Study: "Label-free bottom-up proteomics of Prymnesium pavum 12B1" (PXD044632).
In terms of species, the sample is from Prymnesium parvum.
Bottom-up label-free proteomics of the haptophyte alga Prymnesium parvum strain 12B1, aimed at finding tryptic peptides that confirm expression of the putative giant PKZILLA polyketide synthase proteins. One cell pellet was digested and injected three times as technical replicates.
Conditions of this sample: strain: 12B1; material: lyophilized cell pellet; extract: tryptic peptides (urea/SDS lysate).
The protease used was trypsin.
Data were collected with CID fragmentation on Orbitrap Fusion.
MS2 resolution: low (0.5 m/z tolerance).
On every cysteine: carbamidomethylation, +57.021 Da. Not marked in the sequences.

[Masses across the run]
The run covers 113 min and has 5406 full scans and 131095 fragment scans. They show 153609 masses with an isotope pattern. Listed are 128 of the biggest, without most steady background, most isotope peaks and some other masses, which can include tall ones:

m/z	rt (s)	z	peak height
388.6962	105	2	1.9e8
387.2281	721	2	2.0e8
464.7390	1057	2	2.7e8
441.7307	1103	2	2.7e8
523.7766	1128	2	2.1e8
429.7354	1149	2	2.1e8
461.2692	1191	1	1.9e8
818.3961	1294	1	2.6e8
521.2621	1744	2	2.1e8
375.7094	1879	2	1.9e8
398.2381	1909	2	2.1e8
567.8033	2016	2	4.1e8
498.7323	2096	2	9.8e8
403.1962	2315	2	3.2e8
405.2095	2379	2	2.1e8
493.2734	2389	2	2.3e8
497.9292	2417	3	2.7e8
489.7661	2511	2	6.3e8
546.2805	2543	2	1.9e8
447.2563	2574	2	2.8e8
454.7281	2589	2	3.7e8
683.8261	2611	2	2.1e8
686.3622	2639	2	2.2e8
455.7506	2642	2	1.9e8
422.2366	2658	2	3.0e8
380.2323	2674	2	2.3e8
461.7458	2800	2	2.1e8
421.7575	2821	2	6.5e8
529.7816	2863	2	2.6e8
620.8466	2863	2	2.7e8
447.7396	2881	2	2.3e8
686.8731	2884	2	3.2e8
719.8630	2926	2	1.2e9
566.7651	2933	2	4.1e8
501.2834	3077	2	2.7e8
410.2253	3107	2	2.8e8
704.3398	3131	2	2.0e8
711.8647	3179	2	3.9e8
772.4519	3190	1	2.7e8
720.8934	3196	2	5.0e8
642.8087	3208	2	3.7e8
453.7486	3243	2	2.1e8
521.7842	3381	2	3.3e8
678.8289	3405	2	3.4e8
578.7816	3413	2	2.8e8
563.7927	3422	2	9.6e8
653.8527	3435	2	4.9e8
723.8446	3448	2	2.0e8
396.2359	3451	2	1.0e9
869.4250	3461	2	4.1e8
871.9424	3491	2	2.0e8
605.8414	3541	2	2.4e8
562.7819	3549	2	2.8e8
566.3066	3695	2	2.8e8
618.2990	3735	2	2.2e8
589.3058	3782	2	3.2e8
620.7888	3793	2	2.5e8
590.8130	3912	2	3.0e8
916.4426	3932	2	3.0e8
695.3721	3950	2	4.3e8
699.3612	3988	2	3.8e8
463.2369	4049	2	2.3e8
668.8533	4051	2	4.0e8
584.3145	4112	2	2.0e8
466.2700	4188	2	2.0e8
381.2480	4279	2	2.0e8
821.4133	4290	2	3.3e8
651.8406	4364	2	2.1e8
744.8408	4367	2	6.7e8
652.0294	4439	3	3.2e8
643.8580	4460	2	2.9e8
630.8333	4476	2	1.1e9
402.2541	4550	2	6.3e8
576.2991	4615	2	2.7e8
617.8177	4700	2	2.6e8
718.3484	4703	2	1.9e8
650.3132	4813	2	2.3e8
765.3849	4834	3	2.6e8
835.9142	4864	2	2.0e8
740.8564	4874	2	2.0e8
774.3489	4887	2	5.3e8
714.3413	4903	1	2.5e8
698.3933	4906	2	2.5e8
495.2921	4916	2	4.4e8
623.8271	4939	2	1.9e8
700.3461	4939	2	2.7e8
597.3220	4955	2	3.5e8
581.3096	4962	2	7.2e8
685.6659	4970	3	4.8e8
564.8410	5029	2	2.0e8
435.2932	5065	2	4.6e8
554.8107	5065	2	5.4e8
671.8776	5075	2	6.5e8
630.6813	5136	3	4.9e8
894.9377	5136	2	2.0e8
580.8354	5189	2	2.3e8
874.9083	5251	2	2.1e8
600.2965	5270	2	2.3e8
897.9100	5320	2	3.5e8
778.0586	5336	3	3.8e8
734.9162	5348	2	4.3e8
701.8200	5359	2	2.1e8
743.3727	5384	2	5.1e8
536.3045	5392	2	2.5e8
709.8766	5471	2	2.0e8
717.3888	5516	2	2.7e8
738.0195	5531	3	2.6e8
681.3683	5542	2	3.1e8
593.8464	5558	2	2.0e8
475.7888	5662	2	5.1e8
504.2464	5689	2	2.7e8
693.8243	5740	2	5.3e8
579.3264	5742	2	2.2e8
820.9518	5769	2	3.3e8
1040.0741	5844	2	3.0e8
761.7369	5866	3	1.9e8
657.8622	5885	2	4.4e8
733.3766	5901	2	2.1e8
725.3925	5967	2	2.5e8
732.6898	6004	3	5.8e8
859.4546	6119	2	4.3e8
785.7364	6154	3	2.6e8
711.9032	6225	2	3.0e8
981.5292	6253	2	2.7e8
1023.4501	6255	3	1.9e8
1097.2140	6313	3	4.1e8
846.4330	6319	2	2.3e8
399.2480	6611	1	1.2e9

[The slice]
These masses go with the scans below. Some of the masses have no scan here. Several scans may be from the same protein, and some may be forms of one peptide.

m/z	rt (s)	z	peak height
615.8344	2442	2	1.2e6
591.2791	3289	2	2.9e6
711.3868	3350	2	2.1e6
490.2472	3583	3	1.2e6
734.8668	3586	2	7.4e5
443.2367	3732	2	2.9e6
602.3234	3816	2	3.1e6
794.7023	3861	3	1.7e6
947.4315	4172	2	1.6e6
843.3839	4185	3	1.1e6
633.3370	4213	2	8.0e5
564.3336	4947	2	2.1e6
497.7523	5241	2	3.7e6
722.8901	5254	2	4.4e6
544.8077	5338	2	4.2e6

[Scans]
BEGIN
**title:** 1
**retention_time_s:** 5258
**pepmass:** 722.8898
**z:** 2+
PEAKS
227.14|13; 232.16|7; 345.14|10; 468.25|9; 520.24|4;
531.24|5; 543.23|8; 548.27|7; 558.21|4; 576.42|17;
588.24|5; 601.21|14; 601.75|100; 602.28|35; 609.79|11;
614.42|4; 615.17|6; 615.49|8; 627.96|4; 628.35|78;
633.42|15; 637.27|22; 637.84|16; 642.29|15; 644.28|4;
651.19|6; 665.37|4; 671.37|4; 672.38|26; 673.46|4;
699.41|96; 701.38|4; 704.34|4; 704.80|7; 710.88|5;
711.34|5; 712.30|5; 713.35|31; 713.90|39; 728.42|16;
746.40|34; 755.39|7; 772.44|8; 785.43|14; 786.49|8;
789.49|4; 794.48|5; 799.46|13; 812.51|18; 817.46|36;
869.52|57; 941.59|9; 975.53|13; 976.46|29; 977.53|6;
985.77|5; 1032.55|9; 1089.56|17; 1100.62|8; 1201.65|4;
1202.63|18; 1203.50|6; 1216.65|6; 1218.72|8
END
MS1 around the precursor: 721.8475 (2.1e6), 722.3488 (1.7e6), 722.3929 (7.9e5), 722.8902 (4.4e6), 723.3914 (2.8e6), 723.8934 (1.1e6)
Peaks accounted for: 232.16: y2 +GR, 345.14: y3 +I, 531.24: y5 +AD, 628.35: y6 +P, 699.41: y7 +A, 812.51: y8 +I, 869.52: y9 +G, 1032.55: y10 +Y, 1089.56: y11 +G, 1218.72: y12 +E, 609.79: y12 2+, 227.14: b2 +LL, 576.42: b5 +EGY, 633.42: b6 +G, 746.40: b7 +I, 817.46: b8 +A, 1100.62: b11 +PAD, 794.48: y8-H2O, 1201.65: y12-NH3, 558.21: b5-H2O, 728.42: b7-H2O, 799.46: b8-H2O, 548.27: a5, 789.49: a8, 713.90: prec-H2O 2+
Suggested sequence: LLEGYGIAPADIGR [almost certain, 99%]
Protein: Hydroxymethylglutaryl-CoA synthase (AB1Y20_005048, A0AB34J650)

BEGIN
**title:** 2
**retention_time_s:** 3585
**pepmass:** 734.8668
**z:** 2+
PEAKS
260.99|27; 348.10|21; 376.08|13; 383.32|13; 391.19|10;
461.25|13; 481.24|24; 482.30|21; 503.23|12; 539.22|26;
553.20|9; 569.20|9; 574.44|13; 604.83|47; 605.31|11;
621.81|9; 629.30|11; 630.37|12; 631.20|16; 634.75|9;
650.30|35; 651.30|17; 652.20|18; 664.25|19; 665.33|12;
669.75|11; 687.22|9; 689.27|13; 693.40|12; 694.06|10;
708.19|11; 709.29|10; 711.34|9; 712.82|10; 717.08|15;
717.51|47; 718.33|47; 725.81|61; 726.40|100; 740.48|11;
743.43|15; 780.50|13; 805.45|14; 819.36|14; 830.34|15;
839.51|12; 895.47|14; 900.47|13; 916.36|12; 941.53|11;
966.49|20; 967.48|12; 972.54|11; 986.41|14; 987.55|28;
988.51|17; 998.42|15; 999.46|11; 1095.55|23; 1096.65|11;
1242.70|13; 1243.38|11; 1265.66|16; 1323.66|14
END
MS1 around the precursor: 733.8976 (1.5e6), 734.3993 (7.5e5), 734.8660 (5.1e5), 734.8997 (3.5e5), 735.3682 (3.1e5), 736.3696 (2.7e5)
Peaks accounted for: 376.08: y3 +TQK, 539.22: y4 +Y, 652.20: y5 +L, 780.50: y6 +K, 895.47: y7 +D, 966.49: y8 +A, 1095.55: y9 +E, 604.83: y10 2+ +I, 260.99: b2 +ME, 503.23: b4 +IE, 689.27: b6 +AD, 725.81: prec-H2O 2+, 967.48: y8 iso1, 1096.65: y9 iso1
Suggested sequence: MEIEADKLYTQK [almost certain, 99%]
Protein: pyruvate dehydrogenase (acetyl-transferring) (AB1Y20_009857, A0AB34K396)

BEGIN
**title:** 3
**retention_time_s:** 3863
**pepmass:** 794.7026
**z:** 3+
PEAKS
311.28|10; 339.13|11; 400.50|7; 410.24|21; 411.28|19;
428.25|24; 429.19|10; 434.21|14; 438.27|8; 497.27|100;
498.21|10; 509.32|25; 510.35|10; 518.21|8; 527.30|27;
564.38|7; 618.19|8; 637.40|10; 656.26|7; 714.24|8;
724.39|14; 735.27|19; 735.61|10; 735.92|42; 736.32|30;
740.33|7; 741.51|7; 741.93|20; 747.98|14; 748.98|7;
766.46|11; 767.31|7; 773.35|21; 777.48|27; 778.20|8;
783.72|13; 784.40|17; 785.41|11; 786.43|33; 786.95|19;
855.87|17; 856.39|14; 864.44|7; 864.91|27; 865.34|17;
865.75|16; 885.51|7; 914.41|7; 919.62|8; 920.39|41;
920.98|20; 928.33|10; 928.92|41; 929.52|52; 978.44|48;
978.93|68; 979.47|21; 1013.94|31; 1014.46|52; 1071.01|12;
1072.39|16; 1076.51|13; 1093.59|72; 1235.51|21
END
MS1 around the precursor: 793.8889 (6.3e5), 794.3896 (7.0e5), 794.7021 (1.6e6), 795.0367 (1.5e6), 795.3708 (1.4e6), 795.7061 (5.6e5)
Peaks accounted for: 434.21: y4, 618.19: y6 +AL, 735.27: y13 2+, 864.44: y15 2+ +EE, 928.33: y16 2+ +Q, 1013.94: y18 2+ +AV, 428.25: b5, 527.30: b6 +V, 784.40: b8 +QE, 919.62: y16-H2O 2+, 339.13: b4-H2O, 410.24: b5-H2O, 509.32: b6-H2O, 637.40: b7-H2O, 766.46: b8-H2O, 885.51: a9, 510.35: b6-H2O iso1, 785.41: b8 iso1
Suggested sequence: AATLAVQEEPDEDEHEALSTAR [highly likely, 90%]
Protein: Synergin gamma C-terminal domain-containing protein (AB1Y20_015176, A0AB34K019)

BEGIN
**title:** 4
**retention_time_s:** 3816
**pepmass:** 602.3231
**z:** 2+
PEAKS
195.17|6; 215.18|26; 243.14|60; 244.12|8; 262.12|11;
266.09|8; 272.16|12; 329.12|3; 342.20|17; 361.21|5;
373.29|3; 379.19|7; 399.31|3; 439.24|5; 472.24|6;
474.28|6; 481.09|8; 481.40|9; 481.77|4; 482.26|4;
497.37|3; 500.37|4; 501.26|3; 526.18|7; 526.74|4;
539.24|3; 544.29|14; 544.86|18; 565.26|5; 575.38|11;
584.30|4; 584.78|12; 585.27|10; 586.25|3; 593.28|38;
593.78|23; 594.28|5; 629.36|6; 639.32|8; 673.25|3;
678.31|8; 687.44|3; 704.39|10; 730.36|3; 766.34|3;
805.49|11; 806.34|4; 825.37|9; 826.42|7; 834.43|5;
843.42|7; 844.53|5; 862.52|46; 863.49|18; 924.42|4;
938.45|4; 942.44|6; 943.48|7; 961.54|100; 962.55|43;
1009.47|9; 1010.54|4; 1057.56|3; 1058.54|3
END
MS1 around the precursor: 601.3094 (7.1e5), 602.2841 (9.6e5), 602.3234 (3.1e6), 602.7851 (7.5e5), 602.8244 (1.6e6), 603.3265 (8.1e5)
Peaks accounted for: 262.12: y2 +DK, 361.21: y3 +V, 474.28: y4 +L, 575.38: y5 +T, 704.39: y6 +E, 805.49: y7 +T, 862.52: y8 +G, 961.54: y9 +V, 481.40: y9 2+, 243.14: b2 +LE, 342.20: b3 +V, 399.31: b4 +G, 500.37: b5 +T, 629.36: b6 +E, 730.36: b7 +T, 843.42: b8 +L, 942.44: b9 +V, 1057.56: b10 +D, 687.44: y6-NH3, 943.48: y9-H2O, 825.37: b8-H2O, 924.42: b9-H2O, 215.18: a2, 593.28: prec-H2O 2+, 806.34: y7 iso1, 863.49: y8 iso1, 962.55: y9 iso1
Suggested sequence: LEVGTETLVDK [almost certain, 99%]
Protein: Hydroxymethylglutaryl-CoA synthase (AB1Y20_005048, A0AB34J650)

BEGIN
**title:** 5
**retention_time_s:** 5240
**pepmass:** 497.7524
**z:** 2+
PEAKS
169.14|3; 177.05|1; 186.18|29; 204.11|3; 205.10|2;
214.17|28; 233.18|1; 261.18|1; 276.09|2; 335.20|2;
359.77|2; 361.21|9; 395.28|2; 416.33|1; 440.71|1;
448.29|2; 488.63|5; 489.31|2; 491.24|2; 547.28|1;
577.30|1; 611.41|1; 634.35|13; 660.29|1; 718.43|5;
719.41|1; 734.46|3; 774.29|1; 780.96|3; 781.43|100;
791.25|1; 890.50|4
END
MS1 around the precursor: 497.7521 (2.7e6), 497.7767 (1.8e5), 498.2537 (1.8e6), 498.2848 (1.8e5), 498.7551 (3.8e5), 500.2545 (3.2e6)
Peaks accounted for: 204.11: y2 +GK, 335.20: y3 +M, 448.29: y4 +L, 634.35: y6 +GE, 781.43: y7 +F, 214.17: b2 +NV, 361.21: b3 +F, 547.28: b5 +GE, 186.18: a2 or y2-H2O, 488.63: prec-H2O 2+
Suggested sequence: NVFGELMGK [almost certain, 99%]
Protein: pyruvate dehydrogenase (acetyl-transferring) (AB1Y20_009857, A0AB34K396)

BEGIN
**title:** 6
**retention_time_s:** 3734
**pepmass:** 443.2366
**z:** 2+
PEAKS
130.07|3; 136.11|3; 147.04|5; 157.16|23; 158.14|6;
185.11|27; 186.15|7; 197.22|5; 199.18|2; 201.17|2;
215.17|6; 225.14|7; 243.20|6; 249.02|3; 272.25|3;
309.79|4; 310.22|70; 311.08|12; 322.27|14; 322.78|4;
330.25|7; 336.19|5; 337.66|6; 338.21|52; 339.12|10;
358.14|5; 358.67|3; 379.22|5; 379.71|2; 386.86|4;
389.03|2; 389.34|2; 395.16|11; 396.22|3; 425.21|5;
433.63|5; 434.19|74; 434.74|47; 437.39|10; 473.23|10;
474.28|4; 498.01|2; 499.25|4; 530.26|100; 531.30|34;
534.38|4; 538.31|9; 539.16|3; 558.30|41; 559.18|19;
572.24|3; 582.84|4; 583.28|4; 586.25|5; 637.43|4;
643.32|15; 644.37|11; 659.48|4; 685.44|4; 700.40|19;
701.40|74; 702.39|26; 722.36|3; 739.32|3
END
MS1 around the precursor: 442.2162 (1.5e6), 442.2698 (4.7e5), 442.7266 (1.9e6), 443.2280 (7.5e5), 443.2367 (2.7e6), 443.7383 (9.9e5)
Peaks accounted for: 147.04: y1 +K, 310.22: y2 +Y, 473.23: y3 +Y, 530.26: y4 +G, 643.32: y5 +L, 322.27: y5 2+, 243.20: b2 +EL, 130.07: y1-NH3, 225.14: b2-H2O, 338.21: b3-H2O, 395.16: b4-H2O, 558.30: b5-H2O, 215.17: a2, 434.19: prec-H2O 2+, 136.11: imm Y, 396.22: b4-H2O iso1, 474.28: y3 iso1, 531.30: y4 iso1, 559.18: b5-H2O iso1
Suggested sequence: ELLGYYK [almost certain, 99%]
Protein: pyruvate dehydrogenase (acetyl-transferring) (AB1Y20_009857, A0AB34K396)

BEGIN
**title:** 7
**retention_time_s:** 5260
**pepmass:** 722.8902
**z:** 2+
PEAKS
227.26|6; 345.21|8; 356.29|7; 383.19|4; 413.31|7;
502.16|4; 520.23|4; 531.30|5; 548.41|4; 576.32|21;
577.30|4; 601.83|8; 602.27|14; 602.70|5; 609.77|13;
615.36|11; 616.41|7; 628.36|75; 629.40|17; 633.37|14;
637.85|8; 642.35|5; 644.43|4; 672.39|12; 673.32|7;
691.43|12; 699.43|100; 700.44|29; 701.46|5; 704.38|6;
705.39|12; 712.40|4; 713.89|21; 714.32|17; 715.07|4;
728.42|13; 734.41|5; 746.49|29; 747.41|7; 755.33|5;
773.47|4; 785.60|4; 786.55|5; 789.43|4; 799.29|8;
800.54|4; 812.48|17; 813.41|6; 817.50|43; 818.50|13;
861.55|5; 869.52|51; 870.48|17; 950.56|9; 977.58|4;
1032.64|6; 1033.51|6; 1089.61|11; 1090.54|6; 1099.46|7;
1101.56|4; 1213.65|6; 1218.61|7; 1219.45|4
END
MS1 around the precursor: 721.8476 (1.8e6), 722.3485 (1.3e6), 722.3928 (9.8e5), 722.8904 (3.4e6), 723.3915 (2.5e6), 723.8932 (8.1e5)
The same precursor as scan 1 and at about the same time. Shared peaks include that scan's y6, y7, y8, y9, y10, y11, y12 and y12 2+.
Peaks accounted for: 345.21: y3 +IGR, 531.30: y5 +AD, 628.36: y6 +P, 699.43: y7 +A, 812.48: y8 +I, 869.52: y9 +G, 1032.64: y10 +Y, 1089.61: y11 +G, 1218.61: y12 +E, 609.77: y12 2+, 227.26: b2 +LL, 356.29: b3 +E, 413.31: b4 +G, 576.32: b5 +Y, 633.37: b6 +G, 746.49: b7 +I, 817.50: b8 +A, 1213.65: b12, 615.36: b6-H2O, 728.42: b7-H2O, 548.41: a5, 713.89: prec-H2O 2+, 577.30: b5 iso1, 629.40: y6 iso1, 700.44: y7 iso1, 747.41: b7 iso1, 813.41: y8 iso1, 818.50: b8 iso1, 870.48: y9 iso1, 1090.54: y11 iso1, 1219.45: y12 iso1
Suggested sequence: LLEGYGIAPADIGR [almost certain, 99%]
Protein: Hydroxymethylglutaryl-CoA synthase (AB1Y20_005048, A0AB34J650)

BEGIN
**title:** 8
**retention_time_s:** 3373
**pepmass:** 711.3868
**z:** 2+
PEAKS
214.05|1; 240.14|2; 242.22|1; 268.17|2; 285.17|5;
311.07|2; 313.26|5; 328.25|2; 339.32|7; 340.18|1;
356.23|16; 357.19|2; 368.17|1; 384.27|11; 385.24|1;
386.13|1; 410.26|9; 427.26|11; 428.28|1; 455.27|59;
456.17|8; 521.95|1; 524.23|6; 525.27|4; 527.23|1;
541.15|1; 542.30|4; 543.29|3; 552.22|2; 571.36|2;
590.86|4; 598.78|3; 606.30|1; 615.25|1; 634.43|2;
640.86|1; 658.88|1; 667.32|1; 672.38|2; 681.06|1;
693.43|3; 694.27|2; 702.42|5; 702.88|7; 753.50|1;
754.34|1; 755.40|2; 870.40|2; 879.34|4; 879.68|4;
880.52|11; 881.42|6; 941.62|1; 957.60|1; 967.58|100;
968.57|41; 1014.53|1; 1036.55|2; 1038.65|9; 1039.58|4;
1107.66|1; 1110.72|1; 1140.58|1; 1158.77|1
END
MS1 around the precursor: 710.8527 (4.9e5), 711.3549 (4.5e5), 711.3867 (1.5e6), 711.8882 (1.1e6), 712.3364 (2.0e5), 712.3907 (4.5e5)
Peaks accounted for: 967.58: y9, 1038.65: y10 +A, 590.86: y12 2+ +AA, 313.26: b4, 384.27: b5 +A, 455.27: b6 +A, 552.22: b7 +P, 285.17: a4, 356.23: a5, 702.42: prec-H2O 2+, 385.24: b5 iso1, 456.17: b6 iso1, 968.57: y9 iso1, 1039.58: y10 iso1
Suggested sequence: AAVAAAPPPASELTR [highly likely, 90%]
Protein: pyruvate dehydrogenase (acetyl-transferring) (AB1Y20_009857, A0AB34K396)

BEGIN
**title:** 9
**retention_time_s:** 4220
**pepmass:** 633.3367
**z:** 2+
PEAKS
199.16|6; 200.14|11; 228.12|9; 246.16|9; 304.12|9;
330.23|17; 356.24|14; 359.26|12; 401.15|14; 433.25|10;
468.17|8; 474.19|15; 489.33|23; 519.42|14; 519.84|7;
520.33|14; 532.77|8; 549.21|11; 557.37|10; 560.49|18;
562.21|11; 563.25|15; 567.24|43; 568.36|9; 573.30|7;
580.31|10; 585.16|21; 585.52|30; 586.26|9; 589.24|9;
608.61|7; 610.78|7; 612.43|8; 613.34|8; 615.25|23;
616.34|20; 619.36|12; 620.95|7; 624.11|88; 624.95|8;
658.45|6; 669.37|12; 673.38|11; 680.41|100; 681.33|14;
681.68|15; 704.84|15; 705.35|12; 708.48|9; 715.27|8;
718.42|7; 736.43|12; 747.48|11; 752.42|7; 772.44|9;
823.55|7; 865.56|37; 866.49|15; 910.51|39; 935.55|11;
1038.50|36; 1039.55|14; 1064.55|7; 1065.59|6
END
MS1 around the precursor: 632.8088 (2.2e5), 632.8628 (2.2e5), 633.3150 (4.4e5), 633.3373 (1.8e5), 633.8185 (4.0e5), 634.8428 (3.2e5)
Peaks accounted for: 304.12: y2 +ER, 474.19: y4 +GI, 573.30: y5 +V, 736.43: y6 +Y, 823.55: y7 +S, 910.51: y8 +S, 356.24: b3 +LLE, 718.42: y6-H2O, 199.16: a2, 624.11: prec-H2O 2+
Suggested sequence: LLESSYVGIER [almost certain, 99%]
Protein: TFIIE beta domain-containing protein (AB1Y20_007461, A0AB34IX46)

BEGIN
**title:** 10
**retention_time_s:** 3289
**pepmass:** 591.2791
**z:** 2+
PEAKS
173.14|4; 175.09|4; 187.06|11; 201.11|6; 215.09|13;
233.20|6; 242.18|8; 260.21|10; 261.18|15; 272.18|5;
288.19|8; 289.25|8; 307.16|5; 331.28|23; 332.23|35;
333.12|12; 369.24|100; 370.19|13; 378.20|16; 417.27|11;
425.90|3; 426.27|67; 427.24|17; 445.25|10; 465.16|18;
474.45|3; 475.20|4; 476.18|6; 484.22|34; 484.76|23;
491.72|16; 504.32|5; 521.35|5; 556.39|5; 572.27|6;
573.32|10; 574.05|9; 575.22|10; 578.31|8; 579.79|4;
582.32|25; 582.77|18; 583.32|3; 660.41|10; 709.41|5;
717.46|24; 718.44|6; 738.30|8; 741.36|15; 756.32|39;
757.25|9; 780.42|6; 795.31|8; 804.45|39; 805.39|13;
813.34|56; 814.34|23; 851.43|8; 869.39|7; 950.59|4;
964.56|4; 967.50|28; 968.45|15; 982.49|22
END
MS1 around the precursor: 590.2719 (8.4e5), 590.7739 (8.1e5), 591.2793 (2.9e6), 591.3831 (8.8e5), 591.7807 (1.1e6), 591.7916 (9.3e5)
Peaks accounted for: 175.09: y1 +R, 272.18: y2 +P, 369.24: y3 +P, 426.27: y4 +G, 660.41: y6 +AY, 717.46: y7 +G, 804.45: y8 +S, 967.50: y9 +Y, 484.22: y9 2+, 215.09: b2 +DV, 378.20: b3 +Y, 465.16: b4 +S, 756.32: b7 +GAY, 813.34: b8 +G, 572.27: y5-NH3, 504.32: b5-H2O, 575.22: b6-H2O, 738.30: b7-H2O, 795.31: b8-H2O, 187.06: a2, 582.32: prec-H2O 2+, 370.19: y3 iso1, 427.24: y4 iso1, 718.44: y7 iso1, 757.25: b7 iso1, 805.39: y8 iso1, 814.34: b8 iso1, 968.45: y9 iso1
Suggested sequence: DVYSGAYGPPR [almost certain, 99%]
Protein: pyruvate dehydrogenase (acetyl-transferring) (AB1Y20_009857, A0AB34K396)

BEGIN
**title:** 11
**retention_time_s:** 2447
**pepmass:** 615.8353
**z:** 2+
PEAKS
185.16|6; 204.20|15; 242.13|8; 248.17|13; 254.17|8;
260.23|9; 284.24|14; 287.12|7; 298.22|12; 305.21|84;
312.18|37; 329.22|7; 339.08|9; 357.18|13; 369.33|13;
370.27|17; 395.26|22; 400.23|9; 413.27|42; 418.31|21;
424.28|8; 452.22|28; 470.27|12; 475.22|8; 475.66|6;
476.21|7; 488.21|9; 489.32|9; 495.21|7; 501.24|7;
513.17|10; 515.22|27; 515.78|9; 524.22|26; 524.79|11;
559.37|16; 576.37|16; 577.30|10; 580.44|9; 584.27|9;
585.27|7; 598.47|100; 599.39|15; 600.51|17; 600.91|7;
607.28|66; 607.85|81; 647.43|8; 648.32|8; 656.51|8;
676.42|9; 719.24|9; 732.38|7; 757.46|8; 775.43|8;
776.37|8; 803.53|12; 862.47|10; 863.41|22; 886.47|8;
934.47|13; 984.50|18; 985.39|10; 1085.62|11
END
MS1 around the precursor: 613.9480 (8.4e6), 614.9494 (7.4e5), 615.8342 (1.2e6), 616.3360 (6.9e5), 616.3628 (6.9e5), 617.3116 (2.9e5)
Peaks accounted for: 475.22: y4, 576.37: y5 +T, 647.43: y6 +A, 775.43: y7 +Q, 862.47: y8 +S, 185.16: b2 +LA, 298.22: b3 +L, 369.33: b4 +A, 584.27: b6 +SQ, 329.22: y3-NH3, 757.46: y7-H2O, 559.37: y5-NH3 or y11 2+, 607.28: prec-H2O 2+
Suggested sequence: LALASQATEQAK [almost certain, 99%]
Protein: Calponin-homology (CH) domain-containing protein (AB1Y20_022904, A0AB34JDG4)

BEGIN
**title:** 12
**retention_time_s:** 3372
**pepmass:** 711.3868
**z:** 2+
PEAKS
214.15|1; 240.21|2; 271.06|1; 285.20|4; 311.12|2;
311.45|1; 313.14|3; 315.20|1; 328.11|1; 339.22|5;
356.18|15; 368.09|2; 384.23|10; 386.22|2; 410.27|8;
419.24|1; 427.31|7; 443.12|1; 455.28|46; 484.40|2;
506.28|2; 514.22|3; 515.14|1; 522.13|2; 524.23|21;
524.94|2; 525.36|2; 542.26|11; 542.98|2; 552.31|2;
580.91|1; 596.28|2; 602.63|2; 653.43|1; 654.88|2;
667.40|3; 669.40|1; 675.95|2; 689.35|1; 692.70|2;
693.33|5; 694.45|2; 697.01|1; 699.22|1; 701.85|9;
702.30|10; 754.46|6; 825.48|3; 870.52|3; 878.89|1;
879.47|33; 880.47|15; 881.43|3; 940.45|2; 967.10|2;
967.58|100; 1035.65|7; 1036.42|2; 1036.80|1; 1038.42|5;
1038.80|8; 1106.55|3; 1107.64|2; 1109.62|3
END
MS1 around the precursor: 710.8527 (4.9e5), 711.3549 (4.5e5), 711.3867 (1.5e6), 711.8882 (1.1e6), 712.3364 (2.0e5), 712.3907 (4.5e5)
Same precursor as scan 8 and at about the same time. The peaks in common include scan 8's b4, b5, b6 and y9.
Peaks accounted for: 870.52: y8, 967.58: y9 +P, 1109.62: y11 +AA, 675.95: y14 2+ +AVA, 313.14: b4, 384.23: b5 +A, 455.28: b6 +A, 285.20: a4, 356.18: a5, 427.31: a6, 702.30: prec-H2O 2+
Suggested sequence: AAVAAAPPPASELTR [highly likely, 90%]
Protein: pyruvate dehydrogenase (acetyl-transferring) (AB1Y20_009857, A0AB34K396)

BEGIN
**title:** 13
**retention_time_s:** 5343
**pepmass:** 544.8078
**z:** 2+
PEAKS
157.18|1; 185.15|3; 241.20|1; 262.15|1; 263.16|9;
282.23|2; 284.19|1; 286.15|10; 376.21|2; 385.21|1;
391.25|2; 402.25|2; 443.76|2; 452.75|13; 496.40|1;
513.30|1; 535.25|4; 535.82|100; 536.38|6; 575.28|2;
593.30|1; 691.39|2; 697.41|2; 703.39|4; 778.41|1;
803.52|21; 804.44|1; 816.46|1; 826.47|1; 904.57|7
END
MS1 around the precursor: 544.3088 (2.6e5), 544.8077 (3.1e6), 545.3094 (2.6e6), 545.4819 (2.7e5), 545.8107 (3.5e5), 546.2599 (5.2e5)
Peaks accounted for: 262.15: y2 +SR, 391.25: y3 +E, 575.28: y5 +AL, 703.39: y6 +Q, 385.21: b4, 513.30: b5 +Q, 697.41: b7 +AL, 826.47: b8 +E, 535.25: prec-H2O 2+
Suggested sequence: GTILQALESR at M+1 [highly likely, 85%]; alternatively ALTPLPYWK [less likely, 5%]
More than one sequence is compatible with the scan.
Protein: ADF-H domain-containing protein (AB1Y20_004309, A0AB34IYY8)

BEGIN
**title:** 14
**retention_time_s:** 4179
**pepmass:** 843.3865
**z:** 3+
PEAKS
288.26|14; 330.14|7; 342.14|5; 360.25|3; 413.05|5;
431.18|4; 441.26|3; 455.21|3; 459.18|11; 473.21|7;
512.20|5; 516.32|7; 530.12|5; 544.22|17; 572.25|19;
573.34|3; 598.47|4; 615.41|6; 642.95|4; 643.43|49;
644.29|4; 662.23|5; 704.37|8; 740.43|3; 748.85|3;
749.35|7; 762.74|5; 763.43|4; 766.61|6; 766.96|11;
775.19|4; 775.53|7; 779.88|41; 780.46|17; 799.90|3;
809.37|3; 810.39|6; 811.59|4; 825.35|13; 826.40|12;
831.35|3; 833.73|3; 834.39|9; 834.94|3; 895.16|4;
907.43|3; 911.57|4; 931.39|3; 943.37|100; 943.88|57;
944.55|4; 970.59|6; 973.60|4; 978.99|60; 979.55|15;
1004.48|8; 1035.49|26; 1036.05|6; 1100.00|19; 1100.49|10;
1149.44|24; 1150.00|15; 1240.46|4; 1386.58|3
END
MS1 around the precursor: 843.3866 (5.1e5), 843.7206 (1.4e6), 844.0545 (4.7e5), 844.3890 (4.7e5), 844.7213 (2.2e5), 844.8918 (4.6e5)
Peaks accounted for: 749.35: y7, 907.43: y9 +AS, 1004.48: y10 +P, 779.88: y15 2+, 943.37: y18 2+ +PDD, 978.99: y19 2+ +A, 1035.49: y20 2+ +I, 1100.00: y21 2+ +E, 1149.44: y22 2+ +V, 766.96: y22 3+, 330.14: b3 +VMV, 459.18: b4 +E, 572.25: b5 +I, 643.43: b6 +A, 740.43: b7 +P, 441.26: b4-H2O, 573.34: b5 iso1
Suggested sequence: VMVEIAPDDPRGEDPASGEVDSSR [highly likely, 90%]
Protein: Uncharacterized protein (AB1Y20_018957, A0AB34JPW7)

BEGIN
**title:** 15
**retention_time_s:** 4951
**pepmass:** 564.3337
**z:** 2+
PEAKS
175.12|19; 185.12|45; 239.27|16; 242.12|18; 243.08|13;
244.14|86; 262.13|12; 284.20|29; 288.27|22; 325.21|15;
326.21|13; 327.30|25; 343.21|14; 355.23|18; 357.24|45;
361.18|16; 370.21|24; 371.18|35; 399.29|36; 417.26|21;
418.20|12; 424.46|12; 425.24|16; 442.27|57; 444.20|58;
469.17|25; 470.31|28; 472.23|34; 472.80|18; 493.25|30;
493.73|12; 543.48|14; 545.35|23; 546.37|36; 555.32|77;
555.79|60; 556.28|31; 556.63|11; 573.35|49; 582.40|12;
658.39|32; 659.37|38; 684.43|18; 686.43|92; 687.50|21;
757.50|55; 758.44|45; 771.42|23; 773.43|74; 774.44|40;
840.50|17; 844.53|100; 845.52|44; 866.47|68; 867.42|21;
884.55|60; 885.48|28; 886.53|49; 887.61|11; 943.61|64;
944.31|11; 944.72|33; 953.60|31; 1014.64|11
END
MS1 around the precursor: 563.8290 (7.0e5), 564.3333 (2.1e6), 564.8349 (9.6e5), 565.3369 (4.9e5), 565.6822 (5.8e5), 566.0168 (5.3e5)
Peaks accounted for: 244.14: y2 +PK, 357.24: y3 +L, 444.20: y4 +S, 573.35: y5 +E, 686.43: y6 +L, 757.50: y7 +A, 844.53: y8 +S, 943.61: y9 +V, 472.23: y9 2+, 1014.64: y10 +A, 185.12: b2 +LA, 284.20: b3 +V, 371.18: b4 +S, 442.27: b5 +A, 684.43: b7 +LE, 771.42: b8 +S, 884.55: b9 +L, 866.47: b9-H2O, 343.21: a4, 687.50: y6 iso1, 845.52: y8 iso1, 867.42: b9-H2O iso1, 885.48: b9 iso1
Suggested sequence: LAVSALESLPK [almost certain, 99%]
Protein: Synergin gamma C-terminal domain-containing protein (AB1Y20_015176, A0AB34K019)

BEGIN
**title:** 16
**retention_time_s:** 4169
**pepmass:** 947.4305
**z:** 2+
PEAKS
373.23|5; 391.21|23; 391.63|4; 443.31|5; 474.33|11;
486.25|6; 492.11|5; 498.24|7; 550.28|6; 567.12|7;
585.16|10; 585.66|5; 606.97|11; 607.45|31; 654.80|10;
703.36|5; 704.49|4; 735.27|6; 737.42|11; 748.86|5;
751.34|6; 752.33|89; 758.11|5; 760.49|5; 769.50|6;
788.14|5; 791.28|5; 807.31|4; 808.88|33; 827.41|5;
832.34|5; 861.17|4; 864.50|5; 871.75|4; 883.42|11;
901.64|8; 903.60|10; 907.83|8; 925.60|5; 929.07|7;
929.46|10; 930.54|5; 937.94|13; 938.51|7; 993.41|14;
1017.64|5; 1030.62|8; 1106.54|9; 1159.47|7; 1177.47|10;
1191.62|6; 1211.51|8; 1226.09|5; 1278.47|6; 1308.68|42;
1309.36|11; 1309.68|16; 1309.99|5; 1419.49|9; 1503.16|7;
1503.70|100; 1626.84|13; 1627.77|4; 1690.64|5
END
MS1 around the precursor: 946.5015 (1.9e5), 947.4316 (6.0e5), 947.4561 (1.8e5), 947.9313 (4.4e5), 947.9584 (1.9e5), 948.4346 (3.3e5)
Peaks accounted for: 492.11: y5, 607.45: y6 +D, 735.27: y7 +Q, 864.50: y8 +E, 993.41: y9 +E, 1106.54: y10 +L, 1177.47: y11 +A, 1278.47: y12 +T, 1503.70: y14 +PQ, 752.33: y14 2+, 808.88: y15 2+ +L, 391.21: b3 +NYL, 901.64: b8, 1030.62: b9 +E, 1690.64: b15, 474.33: y5-H2O, 373.23: b3-H2O, 883.42: b8-H2O, 760.49: a7, 938.51: prec-H2O 2+
Suggested sequence: NYLPQTALEEQDGCAGK [almost certain, 99%]
Protein: Hydroxymethylglutaryl-CoA synthase (AB1Y20_005048, A0AB34J650)

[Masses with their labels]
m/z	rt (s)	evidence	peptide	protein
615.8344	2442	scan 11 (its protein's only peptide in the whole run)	LALASQATEQAK	Calponin-homology (CH) domain-containing protein (A0AB34JDG4) (rests on one peptide)
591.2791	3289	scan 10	DVYSGAYGPPR	pyruvate dehydrogenase (acetyl-transferring) (A0AB34K396)
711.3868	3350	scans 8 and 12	AAVAAAPPPASELTR	pyruvate dehydrogenase (acetyl-transferring) (A0AB34K396)
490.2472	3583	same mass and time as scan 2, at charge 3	MEIEADKLYTQK	pyruvate dehydrogenase (acetyl-transferring) (A0AB34K396)
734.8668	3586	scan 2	MEIEADKLYTQK	pyruvate dehydrogenase (acetyl-transferring) (A0AB34K396)
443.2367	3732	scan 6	ELLGYYK	pyruvate dehydrogenase (acetyl-transferring) (A0AB34K396)
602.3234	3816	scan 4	LEVGTETLVDK	Hydroxymethylglutaryl-CoA synthase (A0AB34J650)
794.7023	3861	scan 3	AATLAVQEEPDEDEHEALSTAR	Synergin gamma C-terminal domain-containing protein (A0AB34K019)
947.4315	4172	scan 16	NYLPQTALEEQDGCAGK	Hydroxymethylglutaryl-CoA synthase (A0AB34J650)
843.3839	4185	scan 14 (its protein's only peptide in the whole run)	VMVEIAPDDPRGEDPASGEVDSSR	Uncharacterized protein (A0AB34JPW7) (rests on one peptide)
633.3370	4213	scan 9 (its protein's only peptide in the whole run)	LLESSYVGIER	TFIIE beta domain-containing protein (A0AB34IX46) (rests on one peptide)
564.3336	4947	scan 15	LAVSALESLPK	Synergin gamma C-terminal domain-containing protein (A0AB34K019)
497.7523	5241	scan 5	NVFGELMGK	pyruvate dehydrogenase (acetyl-transferring) (A0AB34K396)
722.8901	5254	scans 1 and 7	LLEGYGIAPADIGR	Hydroxymethylglutaryl-CoA synthase (A0AB34J650)
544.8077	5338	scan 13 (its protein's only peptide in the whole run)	GTILQALESR at M+1	ADF-H domain-containing protein (A0AB34IYY8) (rests on one peptide)

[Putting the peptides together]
- Scans 1, 4, 7 and 16: 3 peptides of Hydroxymethylglutaryl-CoA synthase (AB1Y20_005048, A0AB34J650). These scans cover residues 20-36 and 66-90 of its 459 residues.
- Scans 2, 5, 6, 8, 10 and 12: 5 peptides of pyruvate dehydrogenase (acetyl-transferring) (AB1Y20_009857, A0AB34K396). These scans cover residues 99-105, 113-124, 172-180 and 402-427 of its 431 residues.
- Scans 3 and 15: 2 peptides of Synergin gamma C-terminal domain-containing protein (AB1Y20_015176, A0AB34K019). These scans cover residues 1582-1592 and 1666-1687 of its 1742 residues.